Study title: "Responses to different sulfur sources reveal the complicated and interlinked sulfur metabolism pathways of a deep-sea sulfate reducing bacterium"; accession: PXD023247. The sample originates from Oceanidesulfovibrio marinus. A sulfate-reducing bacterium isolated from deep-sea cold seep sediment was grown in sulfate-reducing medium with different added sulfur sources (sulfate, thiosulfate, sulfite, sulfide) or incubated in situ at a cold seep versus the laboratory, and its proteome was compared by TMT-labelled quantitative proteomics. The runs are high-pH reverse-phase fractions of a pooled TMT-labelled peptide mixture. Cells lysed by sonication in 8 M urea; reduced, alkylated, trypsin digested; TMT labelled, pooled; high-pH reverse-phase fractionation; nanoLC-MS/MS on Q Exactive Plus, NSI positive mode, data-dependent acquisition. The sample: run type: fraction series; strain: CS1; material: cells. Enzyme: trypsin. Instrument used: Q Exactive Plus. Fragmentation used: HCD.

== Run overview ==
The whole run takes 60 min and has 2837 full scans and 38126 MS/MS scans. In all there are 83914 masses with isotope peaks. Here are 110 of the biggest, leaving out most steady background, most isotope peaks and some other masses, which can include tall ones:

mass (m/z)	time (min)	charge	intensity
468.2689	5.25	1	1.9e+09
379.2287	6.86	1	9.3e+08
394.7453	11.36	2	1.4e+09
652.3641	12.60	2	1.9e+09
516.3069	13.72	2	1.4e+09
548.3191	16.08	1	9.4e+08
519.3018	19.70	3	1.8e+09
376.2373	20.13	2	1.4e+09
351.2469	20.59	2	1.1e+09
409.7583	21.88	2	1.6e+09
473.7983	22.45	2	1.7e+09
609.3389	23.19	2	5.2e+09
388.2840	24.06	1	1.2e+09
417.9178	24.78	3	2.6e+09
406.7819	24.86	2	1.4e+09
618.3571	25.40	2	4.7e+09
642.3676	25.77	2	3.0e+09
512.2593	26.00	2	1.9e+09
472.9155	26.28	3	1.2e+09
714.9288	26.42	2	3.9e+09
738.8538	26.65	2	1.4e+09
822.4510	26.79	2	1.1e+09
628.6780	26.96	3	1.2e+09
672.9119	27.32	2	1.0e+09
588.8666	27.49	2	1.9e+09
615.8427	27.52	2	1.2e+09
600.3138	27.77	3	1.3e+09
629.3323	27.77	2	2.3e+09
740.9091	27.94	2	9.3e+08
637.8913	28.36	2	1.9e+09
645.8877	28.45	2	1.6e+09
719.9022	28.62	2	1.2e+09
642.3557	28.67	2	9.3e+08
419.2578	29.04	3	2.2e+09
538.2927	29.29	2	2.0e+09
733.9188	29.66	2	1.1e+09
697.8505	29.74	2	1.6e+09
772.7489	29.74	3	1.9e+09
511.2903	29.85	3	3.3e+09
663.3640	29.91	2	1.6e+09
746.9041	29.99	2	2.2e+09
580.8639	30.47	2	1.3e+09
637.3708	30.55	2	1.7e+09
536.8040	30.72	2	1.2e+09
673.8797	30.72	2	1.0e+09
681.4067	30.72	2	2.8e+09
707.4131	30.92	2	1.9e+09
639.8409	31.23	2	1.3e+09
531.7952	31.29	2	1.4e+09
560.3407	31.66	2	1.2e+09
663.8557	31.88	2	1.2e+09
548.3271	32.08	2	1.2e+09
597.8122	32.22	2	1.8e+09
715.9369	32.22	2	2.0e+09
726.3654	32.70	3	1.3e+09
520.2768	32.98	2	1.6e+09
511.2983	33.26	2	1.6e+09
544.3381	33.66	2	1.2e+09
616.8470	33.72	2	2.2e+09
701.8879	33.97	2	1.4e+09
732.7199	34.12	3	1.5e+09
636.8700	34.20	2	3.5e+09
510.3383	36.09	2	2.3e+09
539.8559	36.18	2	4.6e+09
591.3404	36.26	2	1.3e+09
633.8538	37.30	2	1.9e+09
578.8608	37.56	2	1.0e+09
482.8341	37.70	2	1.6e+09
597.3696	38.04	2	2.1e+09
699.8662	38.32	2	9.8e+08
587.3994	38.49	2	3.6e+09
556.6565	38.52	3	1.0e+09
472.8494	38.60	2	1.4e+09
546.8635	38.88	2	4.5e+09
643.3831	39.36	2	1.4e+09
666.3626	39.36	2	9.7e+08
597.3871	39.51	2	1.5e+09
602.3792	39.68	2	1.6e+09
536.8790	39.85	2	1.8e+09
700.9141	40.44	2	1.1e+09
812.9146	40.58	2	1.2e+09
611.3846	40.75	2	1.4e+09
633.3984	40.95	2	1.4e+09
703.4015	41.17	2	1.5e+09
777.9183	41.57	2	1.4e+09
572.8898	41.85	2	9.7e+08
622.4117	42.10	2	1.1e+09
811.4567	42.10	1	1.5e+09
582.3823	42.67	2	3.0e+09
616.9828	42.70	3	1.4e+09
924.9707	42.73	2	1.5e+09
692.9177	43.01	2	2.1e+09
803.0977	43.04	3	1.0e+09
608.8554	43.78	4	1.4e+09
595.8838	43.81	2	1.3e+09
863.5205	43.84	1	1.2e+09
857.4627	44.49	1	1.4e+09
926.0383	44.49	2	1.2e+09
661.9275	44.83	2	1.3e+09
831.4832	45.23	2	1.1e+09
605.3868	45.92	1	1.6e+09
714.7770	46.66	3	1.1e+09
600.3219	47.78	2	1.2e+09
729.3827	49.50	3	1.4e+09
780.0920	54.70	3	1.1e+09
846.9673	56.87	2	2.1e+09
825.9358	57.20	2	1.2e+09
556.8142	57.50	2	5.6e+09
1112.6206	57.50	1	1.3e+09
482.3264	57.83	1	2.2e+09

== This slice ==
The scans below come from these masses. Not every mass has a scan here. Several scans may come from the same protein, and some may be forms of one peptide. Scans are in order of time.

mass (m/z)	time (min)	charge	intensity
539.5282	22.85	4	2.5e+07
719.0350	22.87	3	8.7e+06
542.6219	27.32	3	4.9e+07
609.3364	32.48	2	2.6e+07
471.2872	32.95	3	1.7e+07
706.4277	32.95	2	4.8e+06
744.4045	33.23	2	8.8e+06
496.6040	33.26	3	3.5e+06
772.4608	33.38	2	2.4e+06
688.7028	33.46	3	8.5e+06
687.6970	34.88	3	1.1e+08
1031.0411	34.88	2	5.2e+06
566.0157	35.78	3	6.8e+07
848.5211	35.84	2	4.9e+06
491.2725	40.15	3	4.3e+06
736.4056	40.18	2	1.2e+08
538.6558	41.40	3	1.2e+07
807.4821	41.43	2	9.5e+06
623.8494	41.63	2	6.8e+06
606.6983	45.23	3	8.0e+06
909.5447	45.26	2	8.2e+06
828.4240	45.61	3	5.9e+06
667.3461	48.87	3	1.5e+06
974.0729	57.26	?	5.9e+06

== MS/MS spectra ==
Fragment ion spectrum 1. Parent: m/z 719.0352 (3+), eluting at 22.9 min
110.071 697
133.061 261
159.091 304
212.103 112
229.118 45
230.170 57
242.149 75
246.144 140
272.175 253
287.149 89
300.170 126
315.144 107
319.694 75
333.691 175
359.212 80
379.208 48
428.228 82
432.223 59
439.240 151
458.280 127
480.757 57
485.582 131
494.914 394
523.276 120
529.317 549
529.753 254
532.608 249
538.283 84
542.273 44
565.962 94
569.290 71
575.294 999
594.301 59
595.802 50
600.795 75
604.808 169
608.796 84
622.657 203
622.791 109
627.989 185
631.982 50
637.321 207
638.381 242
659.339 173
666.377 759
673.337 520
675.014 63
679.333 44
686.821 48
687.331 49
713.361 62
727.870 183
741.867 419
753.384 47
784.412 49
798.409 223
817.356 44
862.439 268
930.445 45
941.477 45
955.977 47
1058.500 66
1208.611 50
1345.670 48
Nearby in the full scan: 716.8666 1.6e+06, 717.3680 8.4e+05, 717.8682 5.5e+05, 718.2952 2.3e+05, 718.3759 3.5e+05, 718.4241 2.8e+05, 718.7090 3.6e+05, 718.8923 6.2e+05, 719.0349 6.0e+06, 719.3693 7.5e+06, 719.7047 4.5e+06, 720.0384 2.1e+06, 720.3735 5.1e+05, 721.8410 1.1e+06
Fragment ions:
b4: 666.377
imm. H: 110.071
b3: 529.317
b10^2: 673.337
b11^2: 741.867
imm. W: 159.091
b13^2: 862.439
y1: 133.061
int WI-28: 272.175
a4: 638.381
b12^2: 798.409
b4^2: 333.691
b9^2: 604.808
b6^2: 439.240
y2: 246.144
b2: 458.280
int WI: 300.170
int PN: 212.103
int QW: 315.144
int QW-28: 287.149
int IQW: 428.228
b1: 359.212
int IQ: 242.149
precursor-17^3: 713.361
y3: 432.223
tag ion: 230.170
b7-18^2: 480.757
b9: 1208.611
b9-18^2: 595.802
b10: 1345.670
int HIQ: 379.208
y2-17: 229.118
y4-18: 542.273
Rank 1: (tmt)-EVAHPNTTEHHIQWIN
Estimated confidence: 99%
Also possible: none
Protein: Neelaredoxin (DQK91_14115, A0A6P1ZET7)

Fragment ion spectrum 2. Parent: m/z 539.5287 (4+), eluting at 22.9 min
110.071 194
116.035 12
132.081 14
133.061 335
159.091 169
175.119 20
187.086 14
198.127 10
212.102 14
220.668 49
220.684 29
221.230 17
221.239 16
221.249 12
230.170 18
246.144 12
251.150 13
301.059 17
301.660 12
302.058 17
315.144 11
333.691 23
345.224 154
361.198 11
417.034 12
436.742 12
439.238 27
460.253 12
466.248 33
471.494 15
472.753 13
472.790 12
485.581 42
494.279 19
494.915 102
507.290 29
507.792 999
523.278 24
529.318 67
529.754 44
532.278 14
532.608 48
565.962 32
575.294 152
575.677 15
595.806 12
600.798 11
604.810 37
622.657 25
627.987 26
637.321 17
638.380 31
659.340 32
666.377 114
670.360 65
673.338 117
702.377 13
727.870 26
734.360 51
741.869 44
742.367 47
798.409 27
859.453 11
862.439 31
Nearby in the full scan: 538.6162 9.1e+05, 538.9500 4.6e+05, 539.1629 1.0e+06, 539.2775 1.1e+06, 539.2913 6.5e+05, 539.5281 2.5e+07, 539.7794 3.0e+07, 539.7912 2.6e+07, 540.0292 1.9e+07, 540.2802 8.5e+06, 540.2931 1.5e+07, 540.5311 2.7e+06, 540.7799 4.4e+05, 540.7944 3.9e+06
Same neutral mass as scan 1, at another charge and at about the same time. Shared peaks include scan 1's b6^2, b9^2, b10^2, b11^2, b12^2, b13^2, y1 and y2.
Fragment ions:
y1: 133.061
imm. H: 110.071
imm. W: 159.091
b13^3: 575.294
b10^2: 673.338
b4: 666.377
b11^3: 494.915
b3: 529.318
b12^3: 532.608
b11^2 iso1: 742.367
b11^2: 741.869
b9^2: 604.810
a4: 638.380
b13^2: 862.439
b12^2: 798.409
b6^2: 439.238
b4^2: 333.691
tag ion: 230.170
b14^3: 637.321
int PN: 212.102
int HI: 251.150
y1-17: 116.035
b9-18^2: 595.806
y2: 246.144
b6-18: 859.453
int QW: 315.144
Rank 1: (tmt)-EVAHPNTTEHHIQWIN
Estimated confidence: 99%
Also possible: none
Protein: Neelaredoxin (DQK91_14115, A0A6P1ZET7)

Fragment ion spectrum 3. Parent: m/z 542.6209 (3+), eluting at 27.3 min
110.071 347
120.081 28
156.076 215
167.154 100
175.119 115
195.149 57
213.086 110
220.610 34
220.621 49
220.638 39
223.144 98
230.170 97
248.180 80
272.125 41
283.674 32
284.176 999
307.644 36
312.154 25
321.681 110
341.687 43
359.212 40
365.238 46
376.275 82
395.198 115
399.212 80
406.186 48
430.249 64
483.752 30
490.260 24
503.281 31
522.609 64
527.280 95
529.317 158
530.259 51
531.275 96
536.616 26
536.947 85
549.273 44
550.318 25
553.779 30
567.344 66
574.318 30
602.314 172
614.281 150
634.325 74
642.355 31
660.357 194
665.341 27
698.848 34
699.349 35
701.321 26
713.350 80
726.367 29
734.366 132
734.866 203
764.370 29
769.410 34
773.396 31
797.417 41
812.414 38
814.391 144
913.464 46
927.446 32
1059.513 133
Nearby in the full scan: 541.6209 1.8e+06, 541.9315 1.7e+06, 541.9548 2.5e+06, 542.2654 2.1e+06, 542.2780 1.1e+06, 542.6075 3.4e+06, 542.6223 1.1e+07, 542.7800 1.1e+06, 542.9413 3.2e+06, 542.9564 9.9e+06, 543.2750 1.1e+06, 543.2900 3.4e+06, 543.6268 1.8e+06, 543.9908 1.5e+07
Fragment ions: no assignments
Rank 1: none found

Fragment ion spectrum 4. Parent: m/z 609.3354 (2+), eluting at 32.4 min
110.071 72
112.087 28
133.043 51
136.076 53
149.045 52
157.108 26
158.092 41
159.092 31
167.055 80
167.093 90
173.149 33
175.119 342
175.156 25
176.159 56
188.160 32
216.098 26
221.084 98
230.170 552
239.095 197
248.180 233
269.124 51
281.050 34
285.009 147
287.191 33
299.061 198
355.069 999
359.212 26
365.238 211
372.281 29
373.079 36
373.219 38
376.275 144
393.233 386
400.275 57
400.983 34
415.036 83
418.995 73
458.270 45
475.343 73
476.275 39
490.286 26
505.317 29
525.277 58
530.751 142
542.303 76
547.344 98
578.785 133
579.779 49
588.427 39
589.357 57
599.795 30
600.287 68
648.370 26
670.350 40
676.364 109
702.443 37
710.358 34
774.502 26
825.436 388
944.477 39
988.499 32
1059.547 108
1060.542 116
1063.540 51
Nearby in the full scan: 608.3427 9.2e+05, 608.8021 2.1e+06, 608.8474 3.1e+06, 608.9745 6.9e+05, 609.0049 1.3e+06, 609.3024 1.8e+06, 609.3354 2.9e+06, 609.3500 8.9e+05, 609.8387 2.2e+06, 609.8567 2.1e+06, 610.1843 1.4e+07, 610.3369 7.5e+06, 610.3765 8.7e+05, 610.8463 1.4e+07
Fragment ions:
tag ion: 230.170
y7: 825.436
b1: 393.233
y1: 175.119
a1: 365.238
b3: 676.364
y5: 542.303
y5-17: 525.277
imm. Y: 136.076
int PGN: 269.124
y1-17: 158.092
b6: 944.477
imm. W: 159.092
imm. R-17: 112.087
b2: 490.286
y1-18: 157.108
a3: 648.370
Rank 1: (tmt)-YPWPGNVR
Estimated confidence: 98%
Also possible: none
Protein: DNA-binding transcriptional regulator NtrC (E8L03_12085, A0ABX6NGC6)

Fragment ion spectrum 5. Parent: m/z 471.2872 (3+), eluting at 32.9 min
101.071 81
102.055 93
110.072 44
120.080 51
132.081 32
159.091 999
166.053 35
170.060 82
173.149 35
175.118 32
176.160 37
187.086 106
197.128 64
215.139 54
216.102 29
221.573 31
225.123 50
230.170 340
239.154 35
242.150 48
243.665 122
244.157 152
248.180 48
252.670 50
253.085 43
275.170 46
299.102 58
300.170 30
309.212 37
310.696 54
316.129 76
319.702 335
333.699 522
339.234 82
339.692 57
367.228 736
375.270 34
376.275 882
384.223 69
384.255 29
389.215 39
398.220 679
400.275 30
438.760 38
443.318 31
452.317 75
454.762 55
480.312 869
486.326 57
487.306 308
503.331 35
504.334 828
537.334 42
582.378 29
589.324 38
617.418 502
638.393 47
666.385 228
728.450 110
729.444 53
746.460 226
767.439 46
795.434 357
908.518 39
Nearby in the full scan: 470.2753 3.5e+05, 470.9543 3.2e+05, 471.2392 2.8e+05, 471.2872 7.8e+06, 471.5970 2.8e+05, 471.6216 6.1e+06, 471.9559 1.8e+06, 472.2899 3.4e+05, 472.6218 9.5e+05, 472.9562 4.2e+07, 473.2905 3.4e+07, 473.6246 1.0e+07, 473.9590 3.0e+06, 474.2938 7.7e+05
Fragment ions:
imm. W: 159.091
y1: 376.275
b2: 480.312
y2: 504.334
b1: 367.228
b4^2: 398.220
b3^2: 333.699
y3: 617.418
b4: 795.434
tag ion: 230.170
y2-17: 487.306
b3: 666.385
y4: 746.460
y2-17^2: 244.157
y4-18: 728.450
imm. E: 102.055
a1: 339.234
imm. Q: 101.071
int WE: 316.129
a2: 452.317
y2-18: 486.326
b5^2: 454.762
y2^2: 252.670
int LQ: 242.150
a3: 638.393
a4: 767.439
imm. H: 110.072
b4-18^2: 389.215
b5: 908.518
y3^2: 309.212
int LW: 300.170
Rank 1: (tmt)-HLWELQK(tmt)
Estimated confidence: 99%
Also possible: none
Protein: Uncharacterized protein (DQK91_17200, A0A6P1ZC10)

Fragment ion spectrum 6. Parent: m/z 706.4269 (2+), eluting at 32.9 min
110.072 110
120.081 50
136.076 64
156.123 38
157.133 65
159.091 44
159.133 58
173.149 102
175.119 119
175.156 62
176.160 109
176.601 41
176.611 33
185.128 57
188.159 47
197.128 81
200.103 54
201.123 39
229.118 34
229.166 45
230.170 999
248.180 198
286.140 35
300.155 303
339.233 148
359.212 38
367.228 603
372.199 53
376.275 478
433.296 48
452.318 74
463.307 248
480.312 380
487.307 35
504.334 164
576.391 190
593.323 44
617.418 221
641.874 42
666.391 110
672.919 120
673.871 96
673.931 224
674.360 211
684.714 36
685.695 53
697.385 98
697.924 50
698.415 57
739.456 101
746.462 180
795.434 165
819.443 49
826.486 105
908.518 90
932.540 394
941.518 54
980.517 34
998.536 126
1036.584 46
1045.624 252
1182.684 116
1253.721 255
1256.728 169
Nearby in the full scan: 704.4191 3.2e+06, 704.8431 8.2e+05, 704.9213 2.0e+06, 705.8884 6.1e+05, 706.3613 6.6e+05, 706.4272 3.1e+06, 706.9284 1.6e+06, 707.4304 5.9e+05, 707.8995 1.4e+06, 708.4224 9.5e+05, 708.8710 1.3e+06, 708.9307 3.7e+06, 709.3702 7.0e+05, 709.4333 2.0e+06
Same neutral mass as scan 5, at another charge and at about the same time. The peaks in common include that scan's b2, b3, b4, b5, y1, y2, y3 and y4.
Fragment ions:
tag ion: 230.170
b1: 367.228
y1: 376.275
y5: 932.540
b2: 480.312
y6: 1045.624
y3: 617.418
y4: 746.462
b4: 795.434
y2: 504.334
a1: 339.233
imm. H: 110.072
b3: 666.391
b5: 908.518
a2: 452.318
b6: 1036.584
imm. W: 159.091
y2-17: 487.307
Rank 1: (tmt)-HLWELQK(tmt)
Estimated confidence: 99%
Also possible: none
Protein: Uncharacterized protein (DQK91_17200, A0A6P1ZC10)

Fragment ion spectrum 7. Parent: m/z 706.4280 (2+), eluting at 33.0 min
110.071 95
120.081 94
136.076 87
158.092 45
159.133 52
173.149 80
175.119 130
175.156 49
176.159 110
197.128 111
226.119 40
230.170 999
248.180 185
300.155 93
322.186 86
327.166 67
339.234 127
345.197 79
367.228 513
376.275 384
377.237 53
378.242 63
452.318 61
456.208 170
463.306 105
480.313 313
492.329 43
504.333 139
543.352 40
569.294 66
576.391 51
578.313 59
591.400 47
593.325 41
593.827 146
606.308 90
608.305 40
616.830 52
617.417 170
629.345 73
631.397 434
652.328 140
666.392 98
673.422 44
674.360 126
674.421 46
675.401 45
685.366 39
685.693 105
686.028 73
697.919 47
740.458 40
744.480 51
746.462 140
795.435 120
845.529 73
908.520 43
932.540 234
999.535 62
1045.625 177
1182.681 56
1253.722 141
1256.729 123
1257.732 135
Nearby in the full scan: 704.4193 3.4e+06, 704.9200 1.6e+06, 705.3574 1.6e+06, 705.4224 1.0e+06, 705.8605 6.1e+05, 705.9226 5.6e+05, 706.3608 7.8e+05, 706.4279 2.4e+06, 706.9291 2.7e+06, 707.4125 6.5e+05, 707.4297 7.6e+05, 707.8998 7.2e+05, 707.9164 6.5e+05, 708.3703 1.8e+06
Same neutral mass as scan 5, at another charge and at about the same time. Recurring here: scan 5's b2, b3, b4, b5, y1, y2, y3 and y4.
Fragment ions:
tag ion: 230.170
b1: 367.228
y1: 376.275
b2: 480.313
y5: 932.540
y6: 1045.625
y3: 617.417
y4: 746.462
y2: 504.333
a1: 339.234
b4: 795.435
b3: 666.392
imm. H: 110.071
a2: 452.318
precursor-17^2: 697.919
b5: 908.520
Rank 1: (tmt)-HLWELQK(tmt)
Estimated confidence: 99%
Also possible: none
Protein: Uncharacterized protein (DQK91_17200, A0A6P1ZC10)

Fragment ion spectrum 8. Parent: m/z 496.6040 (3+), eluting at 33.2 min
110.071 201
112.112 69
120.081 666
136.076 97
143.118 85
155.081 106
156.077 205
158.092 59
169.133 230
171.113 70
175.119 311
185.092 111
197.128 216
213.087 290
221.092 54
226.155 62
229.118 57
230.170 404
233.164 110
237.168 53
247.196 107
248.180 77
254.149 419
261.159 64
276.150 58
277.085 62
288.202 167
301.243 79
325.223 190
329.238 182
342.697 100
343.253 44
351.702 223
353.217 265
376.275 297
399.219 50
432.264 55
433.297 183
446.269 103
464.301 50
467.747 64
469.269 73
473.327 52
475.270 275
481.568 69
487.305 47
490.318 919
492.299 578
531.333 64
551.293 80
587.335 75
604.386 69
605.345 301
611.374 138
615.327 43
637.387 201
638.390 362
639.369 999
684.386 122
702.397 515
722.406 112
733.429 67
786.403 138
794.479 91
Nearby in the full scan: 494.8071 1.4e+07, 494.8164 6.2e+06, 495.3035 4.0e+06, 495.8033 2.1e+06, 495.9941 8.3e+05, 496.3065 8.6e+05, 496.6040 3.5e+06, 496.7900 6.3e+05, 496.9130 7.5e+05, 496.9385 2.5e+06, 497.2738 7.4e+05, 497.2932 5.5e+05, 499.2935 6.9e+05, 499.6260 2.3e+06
Fragment ions:
b3: 639.369
y3: 490.318
imm. F: 120.081
b2: 492.299
y5: 702.397
tag ion: 230.170
y4: 605.345
y1: 376.275
int PD: 213.087
precursor-64^3: 475.270
y5^2: 351.702
y2: 433.297
b1: 329.238
a3: 611.374
b4: 786.403
y5-18: 684.386
b4-64: 722.406
int PD-28: 185.092
y5-18^2: 342.697
imm. Y: 136.076
a1: 301.243
y4-18: 587.335
Rank 1: (tmt)-VYFM(ox)PDGGK(tmt)
Estimated confidence: 99%
Also possible: none
Protein: Neelaredoxin (DQK91_14115, A0A6P1ZET7)

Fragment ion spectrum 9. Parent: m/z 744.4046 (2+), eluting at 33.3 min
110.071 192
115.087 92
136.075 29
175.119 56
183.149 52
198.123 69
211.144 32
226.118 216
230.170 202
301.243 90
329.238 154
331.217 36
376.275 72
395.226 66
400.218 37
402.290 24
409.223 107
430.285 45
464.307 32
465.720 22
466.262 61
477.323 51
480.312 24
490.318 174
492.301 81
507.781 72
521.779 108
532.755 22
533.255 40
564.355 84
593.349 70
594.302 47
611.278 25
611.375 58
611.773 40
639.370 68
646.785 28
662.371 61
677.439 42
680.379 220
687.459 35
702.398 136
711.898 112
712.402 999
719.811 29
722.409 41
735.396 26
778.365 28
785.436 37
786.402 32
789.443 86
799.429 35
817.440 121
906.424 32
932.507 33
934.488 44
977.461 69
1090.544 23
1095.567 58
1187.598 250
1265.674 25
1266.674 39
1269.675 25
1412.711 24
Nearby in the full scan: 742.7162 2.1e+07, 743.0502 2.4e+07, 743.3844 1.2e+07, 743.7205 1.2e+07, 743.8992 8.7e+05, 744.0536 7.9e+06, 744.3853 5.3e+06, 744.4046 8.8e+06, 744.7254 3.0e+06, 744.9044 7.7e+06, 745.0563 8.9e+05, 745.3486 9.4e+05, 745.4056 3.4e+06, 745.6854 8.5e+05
Same neutral mass as scan 8, in a different charge state and at about the same time. Recurring here: scan 8's b1, b2, b3, b4, y1, y3 and y5.
Fragment ions:
precursor-64^2: 712.402
tag ion: 230.170
y3: 490.318
b1: 329.238
y5: 702.398
a1: 301.243
b2: 492.301
y1: 376.275
b3: 639.370
y8-64: 1095.567
a3: 611.375
b6-64: 934.488
b4-64: 722.409
y6-64: 785.436
y7-64: 932.507
b4: 786.402
a2: 464.307
imm. Y: 136.075
precursor-18^2: 735.396
Rank 1: (tmt)-VYFM(ox)PDGGK(tmt)
Estimated confidence: 99%
Also possible: none
Protein: Neelaredoxin (DQK91_14115, A0A6P1ZET7)

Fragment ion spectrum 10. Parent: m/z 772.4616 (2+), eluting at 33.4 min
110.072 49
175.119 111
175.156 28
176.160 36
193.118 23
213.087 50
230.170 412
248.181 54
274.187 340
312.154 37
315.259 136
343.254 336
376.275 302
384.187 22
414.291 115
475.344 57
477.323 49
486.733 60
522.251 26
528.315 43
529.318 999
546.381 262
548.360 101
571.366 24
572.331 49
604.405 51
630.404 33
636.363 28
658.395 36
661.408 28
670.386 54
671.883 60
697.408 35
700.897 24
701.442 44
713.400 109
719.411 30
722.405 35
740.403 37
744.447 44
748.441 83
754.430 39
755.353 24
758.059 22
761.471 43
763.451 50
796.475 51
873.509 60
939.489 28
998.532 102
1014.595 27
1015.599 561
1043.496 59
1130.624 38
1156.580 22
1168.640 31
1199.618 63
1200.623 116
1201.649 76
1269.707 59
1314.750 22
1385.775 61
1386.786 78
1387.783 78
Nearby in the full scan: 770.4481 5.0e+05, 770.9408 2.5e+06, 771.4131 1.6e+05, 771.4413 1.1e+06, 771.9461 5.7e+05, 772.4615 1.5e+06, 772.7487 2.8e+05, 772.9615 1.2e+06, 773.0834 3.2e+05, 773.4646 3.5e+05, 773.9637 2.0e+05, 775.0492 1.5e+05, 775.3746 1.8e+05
Fragment ions:
b3: 529.318
y8: 1015.599
tag ion: 230.170
b1: 343.254
y1: 376.275
y3: 546.381
a1: 315.259
b2: 414.291
b8: 998.532
y5: 748.441
y2: 475.344
b6: 796.475
int DP: 213.087
precursor-18^2: 763.451
y9: 1130.624
b5: 697.408
b10: 1168.640
y4: 661.408
Rank 1: (tmt)-LADPAVSDAVK(tmt)
Estimated confidence: 99%
Also possible: none
Protein: Oligoendopeptidase F (E8L03_06265, A0ABX6ND75)

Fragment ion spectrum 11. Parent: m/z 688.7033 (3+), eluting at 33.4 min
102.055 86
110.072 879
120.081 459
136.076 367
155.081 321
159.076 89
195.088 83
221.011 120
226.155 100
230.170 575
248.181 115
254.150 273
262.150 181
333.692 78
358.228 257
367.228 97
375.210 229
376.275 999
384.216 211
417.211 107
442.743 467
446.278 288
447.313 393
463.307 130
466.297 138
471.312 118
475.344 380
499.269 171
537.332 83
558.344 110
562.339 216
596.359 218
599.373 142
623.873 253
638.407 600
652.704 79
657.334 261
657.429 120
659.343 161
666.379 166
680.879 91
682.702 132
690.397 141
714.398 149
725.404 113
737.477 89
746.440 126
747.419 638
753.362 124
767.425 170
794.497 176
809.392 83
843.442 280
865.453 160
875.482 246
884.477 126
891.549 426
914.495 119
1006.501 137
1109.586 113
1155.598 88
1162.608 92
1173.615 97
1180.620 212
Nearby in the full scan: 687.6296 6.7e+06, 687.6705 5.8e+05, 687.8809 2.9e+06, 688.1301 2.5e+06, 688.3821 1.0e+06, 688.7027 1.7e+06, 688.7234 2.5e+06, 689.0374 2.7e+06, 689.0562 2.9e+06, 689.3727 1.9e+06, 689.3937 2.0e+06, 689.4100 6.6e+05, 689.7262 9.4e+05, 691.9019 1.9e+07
Fragment ions:
y1: 376.275
imm. H: 110.072
y5: 747.419
tag ion: 230.170
y6^2: 442.743
imm. F: 120.081
y2: 447.313
b1: 358.228
b6: 875.482
y3: 562.339
b9: 1180.620
b10^2: 659.343
b4: 599.373
y4: 690.397
precursor-18^3: 682.702
y6: 884.477
b5: 746.440
b2: 471.312
b8: 1109.586
b9-18: 1162.608
int SA: 159.076
imm. E: 102.055
int HG: 195.088
b13^2: 809.392
Rank 1: (tmt)-QIGAFEFSAHGQDAK(tmt)
Estimated confidence: 99%
Also possible: none
Protein: Neelaredoxin (DQK91_14115, A0A6P1ZET7)

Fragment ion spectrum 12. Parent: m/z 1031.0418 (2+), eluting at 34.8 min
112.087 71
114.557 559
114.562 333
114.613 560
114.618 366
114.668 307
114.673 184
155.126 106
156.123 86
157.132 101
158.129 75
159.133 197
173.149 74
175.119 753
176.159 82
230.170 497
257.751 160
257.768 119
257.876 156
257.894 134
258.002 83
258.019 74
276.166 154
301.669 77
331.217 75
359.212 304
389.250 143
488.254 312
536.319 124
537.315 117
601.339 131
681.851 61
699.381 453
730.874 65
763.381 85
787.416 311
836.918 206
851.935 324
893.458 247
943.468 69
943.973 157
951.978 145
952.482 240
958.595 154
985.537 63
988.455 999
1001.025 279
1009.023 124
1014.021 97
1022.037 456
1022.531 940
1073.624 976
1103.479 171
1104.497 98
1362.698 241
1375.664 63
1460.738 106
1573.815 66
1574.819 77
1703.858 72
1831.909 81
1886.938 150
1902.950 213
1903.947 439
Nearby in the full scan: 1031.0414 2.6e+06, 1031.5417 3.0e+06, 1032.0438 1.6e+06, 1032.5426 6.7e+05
Fragment ions:
y7: 988.455
b5: 1073.624
precursor-17^2: 1022.531
y1: 175.119
tag ion: 230.170
precursor-18^2: 1022.037
y5: 699.381
y11^2: 851.935
b2: 488.254
y10^2: 787.416
b1: 359.212
b10^2: 893.458
b7: 1362.698
b9^2: 836.918
y8: 1103.479
b11^2: 943.973
y2: 276.166
b4: 958.595
y3: 389.250
b3: 601.339
y4: 536.319
y9: 1460.738
b8^2: 763.381
y10 iso1: 1574.819
a1: 331.217
imm. R-17: 112.087
y10: 1573.815
y9^2: 730.874
b7^2: 681.851
Rank 1: (tmt)-EELK(tmt)DC(cam)EYFLTR
Estimated confidence: 99%
Also possible: none
Protein: Oligoendopeptidase F (E8L03_06265, A0ABX6ND75)

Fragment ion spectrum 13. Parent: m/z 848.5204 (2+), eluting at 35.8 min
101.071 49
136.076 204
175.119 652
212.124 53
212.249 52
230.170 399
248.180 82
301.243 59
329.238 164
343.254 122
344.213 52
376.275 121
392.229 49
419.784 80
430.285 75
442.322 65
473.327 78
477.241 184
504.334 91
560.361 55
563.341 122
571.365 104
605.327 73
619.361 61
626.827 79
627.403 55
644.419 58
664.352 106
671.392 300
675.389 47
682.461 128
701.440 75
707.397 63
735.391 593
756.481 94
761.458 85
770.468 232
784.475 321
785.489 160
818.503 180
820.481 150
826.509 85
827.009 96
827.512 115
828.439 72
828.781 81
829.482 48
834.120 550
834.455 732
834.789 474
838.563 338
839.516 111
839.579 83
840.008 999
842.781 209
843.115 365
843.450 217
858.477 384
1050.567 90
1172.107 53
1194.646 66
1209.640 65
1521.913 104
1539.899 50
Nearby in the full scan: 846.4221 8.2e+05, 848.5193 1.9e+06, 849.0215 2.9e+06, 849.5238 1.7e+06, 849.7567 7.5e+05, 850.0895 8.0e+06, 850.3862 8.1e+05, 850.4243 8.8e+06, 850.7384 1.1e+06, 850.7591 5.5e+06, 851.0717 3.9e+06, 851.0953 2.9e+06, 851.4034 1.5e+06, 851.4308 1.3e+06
Fragment ions:
precursor-17^2: 840.008
y1: 175.119
tag ion: 230.170
b6: 858.477
y7: 838.563
b1: 329.238
y6: 682.461
y10^2: 563.341
precursor-18^2: 839.516
b3: 571.365
b12: 1521.913
b12^2: 761.458
y7^2: 419.784
b2: 442.322
a1: 301.243
Rank 1: (tmt)-VLEATDRPVLVVR
Estimated confidence: 99%
Also possible: none
Protein: UspA domain-containing protein (E8L03_05915, A0ABX6ND23)

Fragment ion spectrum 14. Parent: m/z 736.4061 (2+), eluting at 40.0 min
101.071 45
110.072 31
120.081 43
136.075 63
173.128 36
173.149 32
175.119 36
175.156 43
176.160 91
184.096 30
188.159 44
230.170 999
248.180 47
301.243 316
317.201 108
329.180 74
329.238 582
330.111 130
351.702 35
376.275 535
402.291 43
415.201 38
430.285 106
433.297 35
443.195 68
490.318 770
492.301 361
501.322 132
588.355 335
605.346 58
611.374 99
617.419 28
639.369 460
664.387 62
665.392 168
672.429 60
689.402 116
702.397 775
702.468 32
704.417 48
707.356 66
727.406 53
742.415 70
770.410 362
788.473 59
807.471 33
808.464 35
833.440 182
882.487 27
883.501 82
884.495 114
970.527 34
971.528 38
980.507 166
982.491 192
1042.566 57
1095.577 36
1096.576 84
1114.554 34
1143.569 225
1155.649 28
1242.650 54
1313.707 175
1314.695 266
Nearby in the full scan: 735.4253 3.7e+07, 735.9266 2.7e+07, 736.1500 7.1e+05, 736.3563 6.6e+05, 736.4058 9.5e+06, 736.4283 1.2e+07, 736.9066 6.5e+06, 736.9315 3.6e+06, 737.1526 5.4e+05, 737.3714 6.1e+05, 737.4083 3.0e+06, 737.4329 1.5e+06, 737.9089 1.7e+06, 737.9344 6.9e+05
Relative to scan 8, the neutral mass is about 15.99 Da lighter. The peaks in common include that scan's b2, b3, y1, y2, y3, y4, y5 and y5^2. Moved by the same mass: scan 8's b4 to 770.410.
Fragment ions:
tag ion: 230.170
y5: 702.397
y3: 490.318
b1: 329.238
y1: 376.275
b3: 639.369
b4: 770.410
b2: 492.301
a1: 301.243
y8: 1143.569
b6: 982.491
y6: 833.440
y7: 980.507
a3: 611.374
a4: 742.415
imm. Y: 136.075
y4: 605.346
imm. F: 120.081
y2: 433.297
y5^2: 351.702
Rank 1: (tmt)-VYFMPDGGK(tmt)
Estimated confidence: 99%
Also possible: none
Protein: Neelaredoxin (DQK91_14115, A0A6P1ZET7)

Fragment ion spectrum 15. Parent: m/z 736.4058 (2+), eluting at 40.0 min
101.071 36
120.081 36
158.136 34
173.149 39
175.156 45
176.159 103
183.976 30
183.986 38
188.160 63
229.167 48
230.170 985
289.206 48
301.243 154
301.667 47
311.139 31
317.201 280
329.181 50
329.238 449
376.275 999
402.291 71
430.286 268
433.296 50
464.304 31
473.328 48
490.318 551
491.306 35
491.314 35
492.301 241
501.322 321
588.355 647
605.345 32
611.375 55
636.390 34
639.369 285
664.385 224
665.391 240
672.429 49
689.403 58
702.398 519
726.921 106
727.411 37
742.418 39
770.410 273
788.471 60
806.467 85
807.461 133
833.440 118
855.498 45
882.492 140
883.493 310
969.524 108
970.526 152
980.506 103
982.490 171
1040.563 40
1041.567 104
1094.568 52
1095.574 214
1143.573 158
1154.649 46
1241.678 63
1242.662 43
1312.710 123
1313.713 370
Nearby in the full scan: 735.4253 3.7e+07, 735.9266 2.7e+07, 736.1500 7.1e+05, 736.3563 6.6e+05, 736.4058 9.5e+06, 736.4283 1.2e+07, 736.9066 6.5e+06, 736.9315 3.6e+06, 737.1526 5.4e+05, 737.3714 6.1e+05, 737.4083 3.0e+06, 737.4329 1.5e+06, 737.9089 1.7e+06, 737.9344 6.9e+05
The same precursor as scan 14 and at about the same time. Shared peaks include that scan's y1, y2, y3, y4, y5, y6, y7 and y8.
Fragment ions:
y1: 376.275
tag ion: 230.170
y3: 490.318
y5: 702.398
b1: 329.238
b3: 639.369
b4: 770.410
b2: 492.301
b6: 982.490
y8: 1143.573
a1: 301.243
y6: 833.440
y7: 980.506
a3: 611.375
y2: 433.296
a4: 742.418
imm. F: 120.081
y4: 605.345
a2: 464.304
int YF: 311.139
Rank 1: (tmt)-VYFMPDGGK(tmt)
Estimated confidence: 99%
Also possible: none
Protein: Neelaredoxin (DQK91_14115, A0A6P1ZET7)

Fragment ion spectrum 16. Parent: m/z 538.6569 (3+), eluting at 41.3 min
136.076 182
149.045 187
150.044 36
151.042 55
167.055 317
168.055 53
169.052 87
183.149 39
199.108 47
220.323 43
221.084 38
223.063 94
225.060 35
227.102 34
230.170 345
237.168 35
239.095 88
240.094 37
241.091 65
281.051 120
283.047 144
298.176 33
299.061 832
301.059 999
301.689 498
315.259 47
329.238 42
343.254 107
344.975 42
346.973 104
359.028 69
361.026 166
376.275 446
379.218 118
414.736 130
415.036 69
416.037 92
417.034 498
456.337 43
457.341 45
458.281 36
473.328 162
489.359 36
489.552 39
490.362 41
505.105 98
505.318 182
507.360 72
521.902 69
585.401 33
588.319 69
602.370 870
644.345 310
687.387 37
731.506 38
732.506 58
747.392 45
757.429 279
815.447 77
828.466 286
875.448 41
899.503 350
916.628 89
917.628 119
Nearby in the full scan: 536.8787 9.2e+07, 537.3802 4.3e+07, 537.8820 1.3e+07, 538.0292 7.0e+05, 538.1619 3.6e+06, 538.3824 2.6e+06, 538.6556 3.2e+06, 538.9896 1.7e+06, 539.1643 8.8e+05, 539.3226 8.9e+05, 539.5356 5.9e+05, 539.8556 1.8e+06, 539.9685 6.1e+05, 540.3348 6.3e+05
Fragment ions:
y3: 602.370
y3^2: 301.689
y1: 376.275
b7: 899.503
tag ion: 230.170
b4: 644.345
b6: 828.466
b5: 757.429
y2: 505.318
b1: 329.238
b2: 458.281
Rank 1: (tmt)-VEADLAALPEK(tmt)
Estimated confidence: 99%
Also possible: none
Protein: 1-acyl-sn-glycerol-3-phosphate acyltransferase (E8L03_09510, A0ABX6NG83)

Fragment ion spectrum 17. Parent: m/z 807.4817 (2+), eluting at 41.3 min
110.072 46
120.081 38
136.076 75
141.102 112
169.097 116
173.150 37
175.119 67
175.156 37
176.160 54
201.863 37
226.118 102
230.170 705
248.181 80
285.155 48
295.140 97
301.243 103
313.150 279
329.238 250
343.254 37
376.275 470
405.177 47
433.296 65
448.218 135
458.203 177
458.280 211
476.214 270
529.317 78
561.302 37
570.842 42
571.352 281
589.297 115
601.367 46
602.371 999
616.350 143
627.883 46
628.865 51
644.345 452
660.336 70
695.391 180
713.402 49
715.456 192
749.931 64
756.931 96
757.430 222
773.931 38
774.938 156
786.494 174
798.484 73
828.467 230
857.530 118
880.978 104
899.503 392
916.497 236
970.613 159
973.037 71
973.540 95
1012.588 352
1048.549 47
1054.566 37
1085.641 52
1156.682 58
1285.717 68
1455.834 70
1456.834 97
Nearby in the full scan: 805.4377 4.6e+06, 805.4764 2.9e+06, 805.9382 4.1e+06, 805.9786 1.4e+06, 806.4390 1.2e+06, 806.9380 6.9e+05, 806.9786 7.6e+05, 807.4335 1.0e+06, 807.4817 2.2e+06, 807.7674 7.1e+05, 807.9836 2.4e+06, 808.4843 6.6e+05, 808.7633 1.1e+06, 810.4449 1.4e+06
The same neutral mass as scan 16, in a different charge state and at about the same time. Shared peaks include scan 16's b1, b2, b4, b5, b6, b7, y1 and y3.
Fragment ions:
y3: 602.371
tag ion: 230.170
y1: 376.275
b4: 644.345
b7: 899.503
b8: 1012.588
b1: 329.238
b6: 828.467
b5: 757.430
b2: 458.280
y4: 715.456
y5: 786.494
y7: 970.613
a4: 616.350
y6: 857.530
a1: 301.243
b3: 529.317
y10: 1285.717
y9: 1156.682
y8: 1085.641
Rank 1: (tmt)-VEADLAALPEK(tmt)
Estimated confidence: 99%
Also possible: none
Protein: 1-acyl-sn-glycerol-3-phosphate acyltransferase (E8L03_09510, A0ABX6NG83)

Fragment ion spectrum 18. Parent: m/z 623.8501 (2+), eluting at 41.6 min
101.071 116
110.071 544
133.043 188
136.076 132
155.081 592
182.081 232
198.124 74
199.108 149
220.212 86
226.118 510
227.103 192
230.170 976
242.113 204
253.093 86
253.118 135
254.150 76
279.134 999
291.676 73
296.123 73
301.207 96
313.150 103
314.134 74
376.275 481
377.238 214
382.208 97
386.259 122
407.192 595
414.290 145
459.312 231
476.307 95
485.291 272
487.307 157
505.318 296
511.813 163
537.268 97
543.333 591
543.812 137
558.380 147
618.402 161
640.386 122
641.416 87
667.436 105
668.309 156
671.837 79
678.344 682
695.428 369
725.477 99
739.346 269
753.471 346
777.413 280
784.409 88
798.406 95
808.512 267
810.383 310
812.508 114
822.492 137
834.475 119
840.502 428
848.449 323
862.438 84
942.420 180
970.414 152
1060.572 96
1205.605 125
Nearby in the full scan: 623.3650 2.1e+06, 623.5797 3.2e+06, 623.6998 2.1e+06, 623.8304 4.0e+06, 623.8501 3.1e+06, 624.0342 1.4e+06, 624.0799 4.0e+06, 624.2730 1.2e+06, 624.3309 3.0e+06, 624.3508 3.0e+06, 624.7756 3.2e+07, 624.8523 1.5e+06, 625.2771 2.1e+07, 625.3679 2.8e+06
Fragment ions:
tag ion: 230.170
y4: 407.192
b3: 543.333
b6: 840.502
b5: 753.471
y1: 182.081
b2: 414.290
b6-18: 822.492
y2: 253.118
imm. Y: 136.076
b4: 640.386
a6: 812.508
a5: 725.477
b1: 301.207
Rank 1: (tmt)-ALEPISPGAY
Estimated confidence: 99%
Also possible: none
Protein: 1-acyl-sn-glycerol-3-phosphate acyltransferase (E8L03_09510, A0ABX6NG83)

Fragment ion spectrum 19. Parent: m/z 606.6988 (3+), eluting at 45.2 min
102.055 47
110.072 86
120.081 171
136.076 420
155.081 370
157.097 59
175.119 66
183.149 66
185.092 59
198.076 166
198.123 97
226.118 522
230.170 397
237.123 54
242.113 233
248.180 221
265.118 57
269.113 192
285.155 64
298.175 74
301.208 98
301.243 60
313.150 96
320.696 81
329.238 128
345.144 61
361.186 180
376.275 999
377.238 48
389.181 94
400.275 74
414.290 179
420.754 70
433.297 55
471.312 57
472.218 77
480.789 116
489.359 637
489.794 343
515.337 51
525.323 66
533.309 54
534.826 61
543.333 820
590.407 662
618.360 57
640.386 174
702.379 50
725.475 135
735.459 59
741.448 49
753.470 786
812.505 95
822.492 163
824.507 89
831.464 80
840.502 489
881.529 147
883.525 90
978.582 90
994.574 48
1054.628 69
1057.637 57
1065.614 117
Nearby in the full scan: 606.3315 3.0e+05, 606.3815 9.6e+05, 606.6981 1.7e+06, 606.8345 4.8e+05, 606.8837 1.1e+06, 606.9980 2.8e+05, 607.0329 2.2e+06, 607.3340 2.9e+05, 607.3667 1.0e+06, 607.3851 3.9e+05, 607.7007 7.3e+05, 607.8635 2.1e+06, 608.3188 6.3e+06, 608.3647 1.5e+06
Compared with scan 18, the neutral mass is about 571.39 Da heavier. The peaks in common include that scan's b1, b2, b3, b4, b5 and b6. Shifted by that mass: scan 18's y2 to 824.507 (y5 here), y4 to 978.582 (y7 here).
Fragment ions:
y1: 376.275
b3: 543.333
b5: 753.470
y3: 590.407
y2: 489.359
int PGA: 226.118
b6: 840.502
imm. Y: 136.076
tag ion: 230.170
int PG: 155.081
y7^2: 489.794
int SPG: 242.113
b2: 414.290
b4: 640.386
b6-18: 822.492
y6: 881.529
a5: 725.475
b9: 1065.614
y7-18^2: 480.789
b1: 301.208
int SPGA: 313.150
a6: 812.505
int PGAY: 389.181
y7: 978.582
y5: 824.507
int PIS: 298.175
b3-18: 525.323
int SP-28: 157.097
b5-18: 735.459
int SP: 185.092
int YT: 265.118
y8^2: 533.309
int YT-28: 237.123
a3: 515.337
b8: 994.574
y4^2: 377.238
imm. E: 102.055
Rank 1: (tmt)-ALEPISPGAYTLK(tmt)
Estimated confidence: 99%
Also possible: none
Protein: 1-acyl-sn-glycerol-3-phosphate acyltransferase (E8L03_09510, A0ABX6NG83)

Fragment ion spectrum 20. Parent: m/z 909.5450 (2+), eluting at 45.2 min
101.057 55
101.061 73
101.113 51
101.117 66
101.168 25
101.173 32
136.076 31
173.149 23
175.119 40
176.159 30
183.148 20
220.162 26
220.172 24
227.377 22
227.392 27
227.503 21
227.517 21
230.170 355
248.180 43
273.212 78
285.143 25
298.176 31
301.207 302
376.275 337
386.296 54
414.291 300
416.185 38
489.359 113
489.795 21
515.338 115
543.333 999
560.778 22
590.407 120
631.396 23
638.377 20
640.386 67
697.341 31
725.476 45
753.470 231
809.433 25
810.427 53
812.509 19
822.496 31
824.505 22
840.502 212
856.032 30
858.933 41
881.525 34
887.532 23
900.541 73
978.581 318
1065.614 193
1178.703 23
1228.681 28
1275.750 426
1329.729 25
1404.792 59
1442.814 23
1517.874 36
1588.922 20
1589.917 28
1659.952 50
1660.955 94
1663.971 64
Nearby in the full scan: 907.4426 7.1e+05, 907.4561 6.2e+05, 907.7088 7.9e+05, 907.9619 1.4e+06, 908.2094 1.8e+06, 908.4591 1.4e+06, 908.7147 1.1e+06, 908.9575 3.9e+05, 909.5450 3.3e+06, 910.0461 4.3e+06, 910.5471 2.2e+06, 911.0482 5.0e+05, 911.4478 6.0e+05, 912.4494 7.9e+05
Same neutral mass as scan 19, in a different charge state and at about the same time. Shared peaks include scan 19's b9, y1, y2, y3, y5, y6, y7 and y7^2.
Fragment ions:
b3: 543.333
y10: 1275.750
tag ion: 230.170
y1: 376.275
y7: 978.581
b1: 301.207
b2: 414.291
b5: 753.470
b6: 840.502
b9: 1065.614
y3: 590.407
a3: 515.338
y2: 489.359
a1: 273.212
precursor-18^2: 900.541
b4: 640.386
y11: 1404.792
a2: 386.296
a5: 725.476
y12: 1517.874
y6: 881.525
int PIS: 298.176
b6-18: 822.496
imm. Y: 136.076
b10: 1228.681
b11: 1329.729
y9: 1178.703
b12: 1442.814
y5: 824.505
y7^2: 489.795
y10^2: 638.377
a6: 812.509
Rank 1: (tmt)-ALEPISPGAYTLK(tmt)
Estimated confidence: 99%
Also possible: none
Protein: 1-acyl-sn-glycerol-3-phosphate acyltransferase (E8L03_09510, A0ABX6NG83)

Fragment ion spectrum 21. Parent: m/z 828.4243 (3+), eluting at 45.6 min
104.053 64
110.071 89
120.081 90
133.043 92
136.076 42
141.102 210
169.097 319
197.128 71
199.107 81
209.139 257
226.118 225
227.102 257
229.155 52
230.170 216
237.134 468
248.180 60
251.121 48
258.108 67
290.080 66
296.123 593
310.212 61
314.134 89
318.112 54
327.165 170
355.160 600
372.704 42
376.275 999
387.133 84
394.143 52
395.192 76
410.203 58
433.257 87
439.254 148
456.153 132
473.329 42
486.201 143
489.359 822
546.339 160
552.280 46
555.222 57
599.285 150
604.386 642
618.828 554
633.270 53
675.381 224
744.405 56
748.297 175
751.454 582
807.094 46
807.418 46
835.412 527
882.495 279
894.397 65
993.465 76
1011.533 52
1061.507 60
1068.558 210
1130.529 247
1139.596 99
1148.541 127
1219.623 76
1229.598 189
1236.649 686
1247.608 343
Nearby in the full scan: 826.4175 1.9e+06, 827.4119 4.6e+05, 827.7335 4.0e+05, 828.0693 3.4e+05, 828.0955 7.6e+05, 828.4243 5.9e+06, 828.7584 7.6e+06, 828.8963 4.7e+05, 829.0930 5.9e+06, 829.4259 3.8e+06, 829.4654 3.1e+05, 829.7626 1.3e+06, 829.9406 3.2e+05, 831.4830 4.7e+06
Fragment ions:
y1: 376.275
y2: 489.359
y9: 1236.649
y3: 604.386
int PAGE: 355.160
int PES-18: 296.123
y4: 751.454
y9^2: 618.828
b7: 835.412
b2: 237.134
b11: 1247.608
int PA: 169.097
y5: 882.495
a2: 209.139
int PE: 227.102
b10-18: 1130.529
int PAG: 226.118
b6: 675.381
tag ion: 230.170
int PA-28: 141.102
y7: 1068.558
b11-18: 1229.598
b5: 546.339
int PVIEC(cam): 599.285
int PVIE: 439.254
int PAGEM: 486.201
b10: 1148.541
y8: 1139.596
imm. C(cam): 133.043
imm. F: 120.081
int PES: 314.134
imm. H: 110.071
b4: 433.257
int EC(cam)P: 387.133
int PE-28: 199.107
y9-17: 1219.623
int VP: 197.128
int AGE: 258.108
int EC(cam): 290.080
imm. M: 104.053
int PVI: 310.212
b9: 1061.507
int GEM: 318.112
int PAGEMF: 633.270
int MFD: 394.143
y6: 1011.533
a7: 807.418
Rank 1: HVPVIEC(cam)PESVPAGEMFDIK(tmt)
Estimated confidence: 99%
Also possible: none
Protein: Neelaredoxin (DQK91_14115, A0A6P1ZET7)

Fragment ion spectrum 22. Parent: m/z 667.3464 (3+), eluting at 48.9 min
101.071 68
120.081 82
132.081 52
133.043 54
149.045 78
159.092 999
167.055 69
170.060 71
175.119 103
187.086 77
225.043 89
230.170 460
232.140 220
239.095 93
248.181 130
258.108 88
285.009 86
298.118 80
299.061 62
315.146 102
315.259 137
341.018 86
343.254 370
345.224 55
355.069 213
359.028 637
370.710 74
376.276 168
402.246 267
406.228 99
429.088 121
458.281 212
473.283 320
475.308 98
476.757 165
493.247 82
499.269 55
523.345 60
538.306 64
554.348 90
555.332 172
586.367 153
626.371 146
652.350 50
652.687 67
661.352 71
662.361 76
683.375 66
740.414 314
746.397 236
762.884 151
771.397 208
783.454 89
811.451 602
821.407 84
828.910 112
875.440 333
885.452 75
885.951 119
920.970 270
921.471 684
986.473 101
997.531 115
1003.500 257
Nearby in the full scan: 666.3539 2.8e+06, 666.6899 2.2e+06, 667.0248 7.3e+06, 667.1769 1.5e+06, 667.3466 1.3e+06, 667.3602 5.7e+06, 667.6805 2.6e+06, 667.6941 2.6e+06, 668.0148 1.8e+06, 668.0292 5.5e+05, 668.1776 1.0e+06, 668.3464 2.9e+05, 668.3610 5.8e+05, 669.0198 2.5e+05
Fragment ions:
imm. W: 159.092
b6: 811.451
tag ion: 230.170
b1: 343.254
y8: 875.440
y5: 473.283
b5: 740.414
y4: 402.246
y9: 1003.500
y7: 746.397
y2: 232.140
b3: 555.332
y6: 586.367
b4: 626.371
a1: 315.259
b7: 997.531
y1: 175.119
int WQ: 315.146
y9-17: 986.473
a6: 783.454
int QE: 258.108
y9-18^2: 493.247
imm. Q: 101.071
y3: 345.224
imm. C(cam): 133.043
Rank 1: (tmt)-IPDANAWQEC(cam)IAGLGR
Estimated confidence: 99%
Also possible: none
Protein: RNA 2',3'-cyclic phosphodiesterase (thpR, A0ABX6NEU5)

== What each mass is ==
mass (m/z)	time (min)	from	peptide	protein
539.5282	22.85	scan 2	(tmt)-EVAHPNTTEHHIQWIN	Neelaredoxin (A0A6P1ZET7)
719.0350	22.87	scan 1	(tmt)-EVAHPNTTEHHIQWIN	Neelaredoxin (A0A6P1ZET7)
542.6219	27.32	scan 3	not assigned	-
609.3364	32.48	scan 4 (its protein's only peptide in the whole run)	(tmt)-YPWPGNVR	DNA-binding transcriptional regulator NtrC (A0ABX6NGC6) (rests on one peptide)
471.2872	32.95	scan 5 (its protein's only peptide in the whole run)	(tmt)-HLWELQK(tmt)	Uncharacterized protein (A0A6P1ZC10) (rests on one peptide)
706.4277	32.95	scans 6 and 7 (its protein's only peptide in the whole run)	(tmt)-HLWELQK(tmt)	Uncharacterized protein (A0A6P1ZC10) (rests on one peptide)
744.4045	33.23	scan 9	(tmt)-VYFM(ox)PDGGK(tmt)	Neelaredoxin (A0A6P1ZET7)
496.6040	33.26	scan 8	(tmt)-VYFM(ox)PDGGK(tmt)	Neelaredoxin (A0A6P1ZET7)
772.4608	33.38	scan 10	(tmt)-LADPAVSDAVK(tmt)	Oligoendopeptidase F (A0ABX6ND75)
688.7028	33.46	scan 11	(tmt)-QIGAFEFSAHGQDAK(tmt)	Neelaredoxin (A0A6P1ZET7)
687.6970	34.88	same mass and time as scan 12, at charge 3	(tmt)-EELK(tmt)DC(cam)EYFLTR	Oligoendopeptidase F (A0ABX6ND75)
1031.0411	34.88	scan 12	(tmt)-EELK(tmt)DC(cam)EYFLTR	Oligoendopeptidase F (A0ABX6ND75)
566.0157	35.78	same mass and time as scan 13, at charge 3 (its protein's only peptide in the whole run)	(tmt)-VLEATDRPVLVVR	UspA domain-containing protein (A0ABX6ND23) (rests on one peptide)
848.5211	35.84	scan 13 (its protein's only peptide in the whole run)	(tmt)-VLEATDRPVLVVR	UspA domain-containing protein (A0ABX6ND23) (rests on one peptide)
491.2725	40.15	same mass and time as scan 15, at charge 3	(tmt)-VYFMPDGGK(tmt)	Neelaredoxin (A0A6P1ZET7)
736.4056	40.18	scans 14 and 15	(tmt)-VYFMPDGGK(tmt)	Neelaredoxin (A0A6P1ZET7)
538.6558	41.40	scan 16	(tmt)-VEADLAALPEK(tmt)	1-acyl-sn-glycerol-3-phosphate acyltransferase (A0ABX6NG83)
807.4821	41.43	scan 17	(tmt)-VEADLAALPEK(tmt)	1-acyl-sn-glycerol-3-phosphate acyltransferase (A0ABX6NG83)
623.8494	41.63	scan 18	(tmt)-ALEPISPGAY	1-acyl-sn-glycerol-3-phosphate acyltransferase (A0ABX6NG83)
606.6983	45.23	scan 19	(tmt)-ALEPISPGAYTLK(tmt)	1-acyl-sn-glycerol-3-phosphate acyltransferase (A0ABX6NG83)
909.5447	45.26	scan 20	(tmt)-ALEPISPGAYTLK(tmt)	1-acyl-sn-glycerol-3-phosphate acyltransferase (A0ABX6NG83)
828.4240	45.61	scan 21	HVPVIEC(cam)PESVPAGEMFDIK(tmt)	Neelaredoxin (A0A6P1ZET7)
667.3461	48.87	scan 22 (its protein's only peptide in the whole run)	(tmt)-IPDANAWQEC(cam)IAGLGR	thpR (rests on one peptide)
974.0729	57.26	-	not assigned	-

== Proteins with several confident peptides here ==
- Scans 1, 2, 8, 9, 11, 14, 15 and 21: 4 peptides of Neelaredoxin (DQK91_14115, A0A6P1ZET7). These scans cover residues 17-36, 42-66 and 70-84 of its 130 residues.
- Scans 10 and 12: 2 peptides of Oligoendopeptidase F (E8L03_06265, A0ABX6ND75). These scans cover residues 127-138 and 427-437 of its 599 residues.
- Scans 16, 17, 18, 19 and 20: 3 peptides of 1-acyl-sn-glycerol-3-phosphate acyltransferase (E8L03_09510, A0ABX6NG83). These scans cover residues 55-65 and 205-217 of its 247 residues.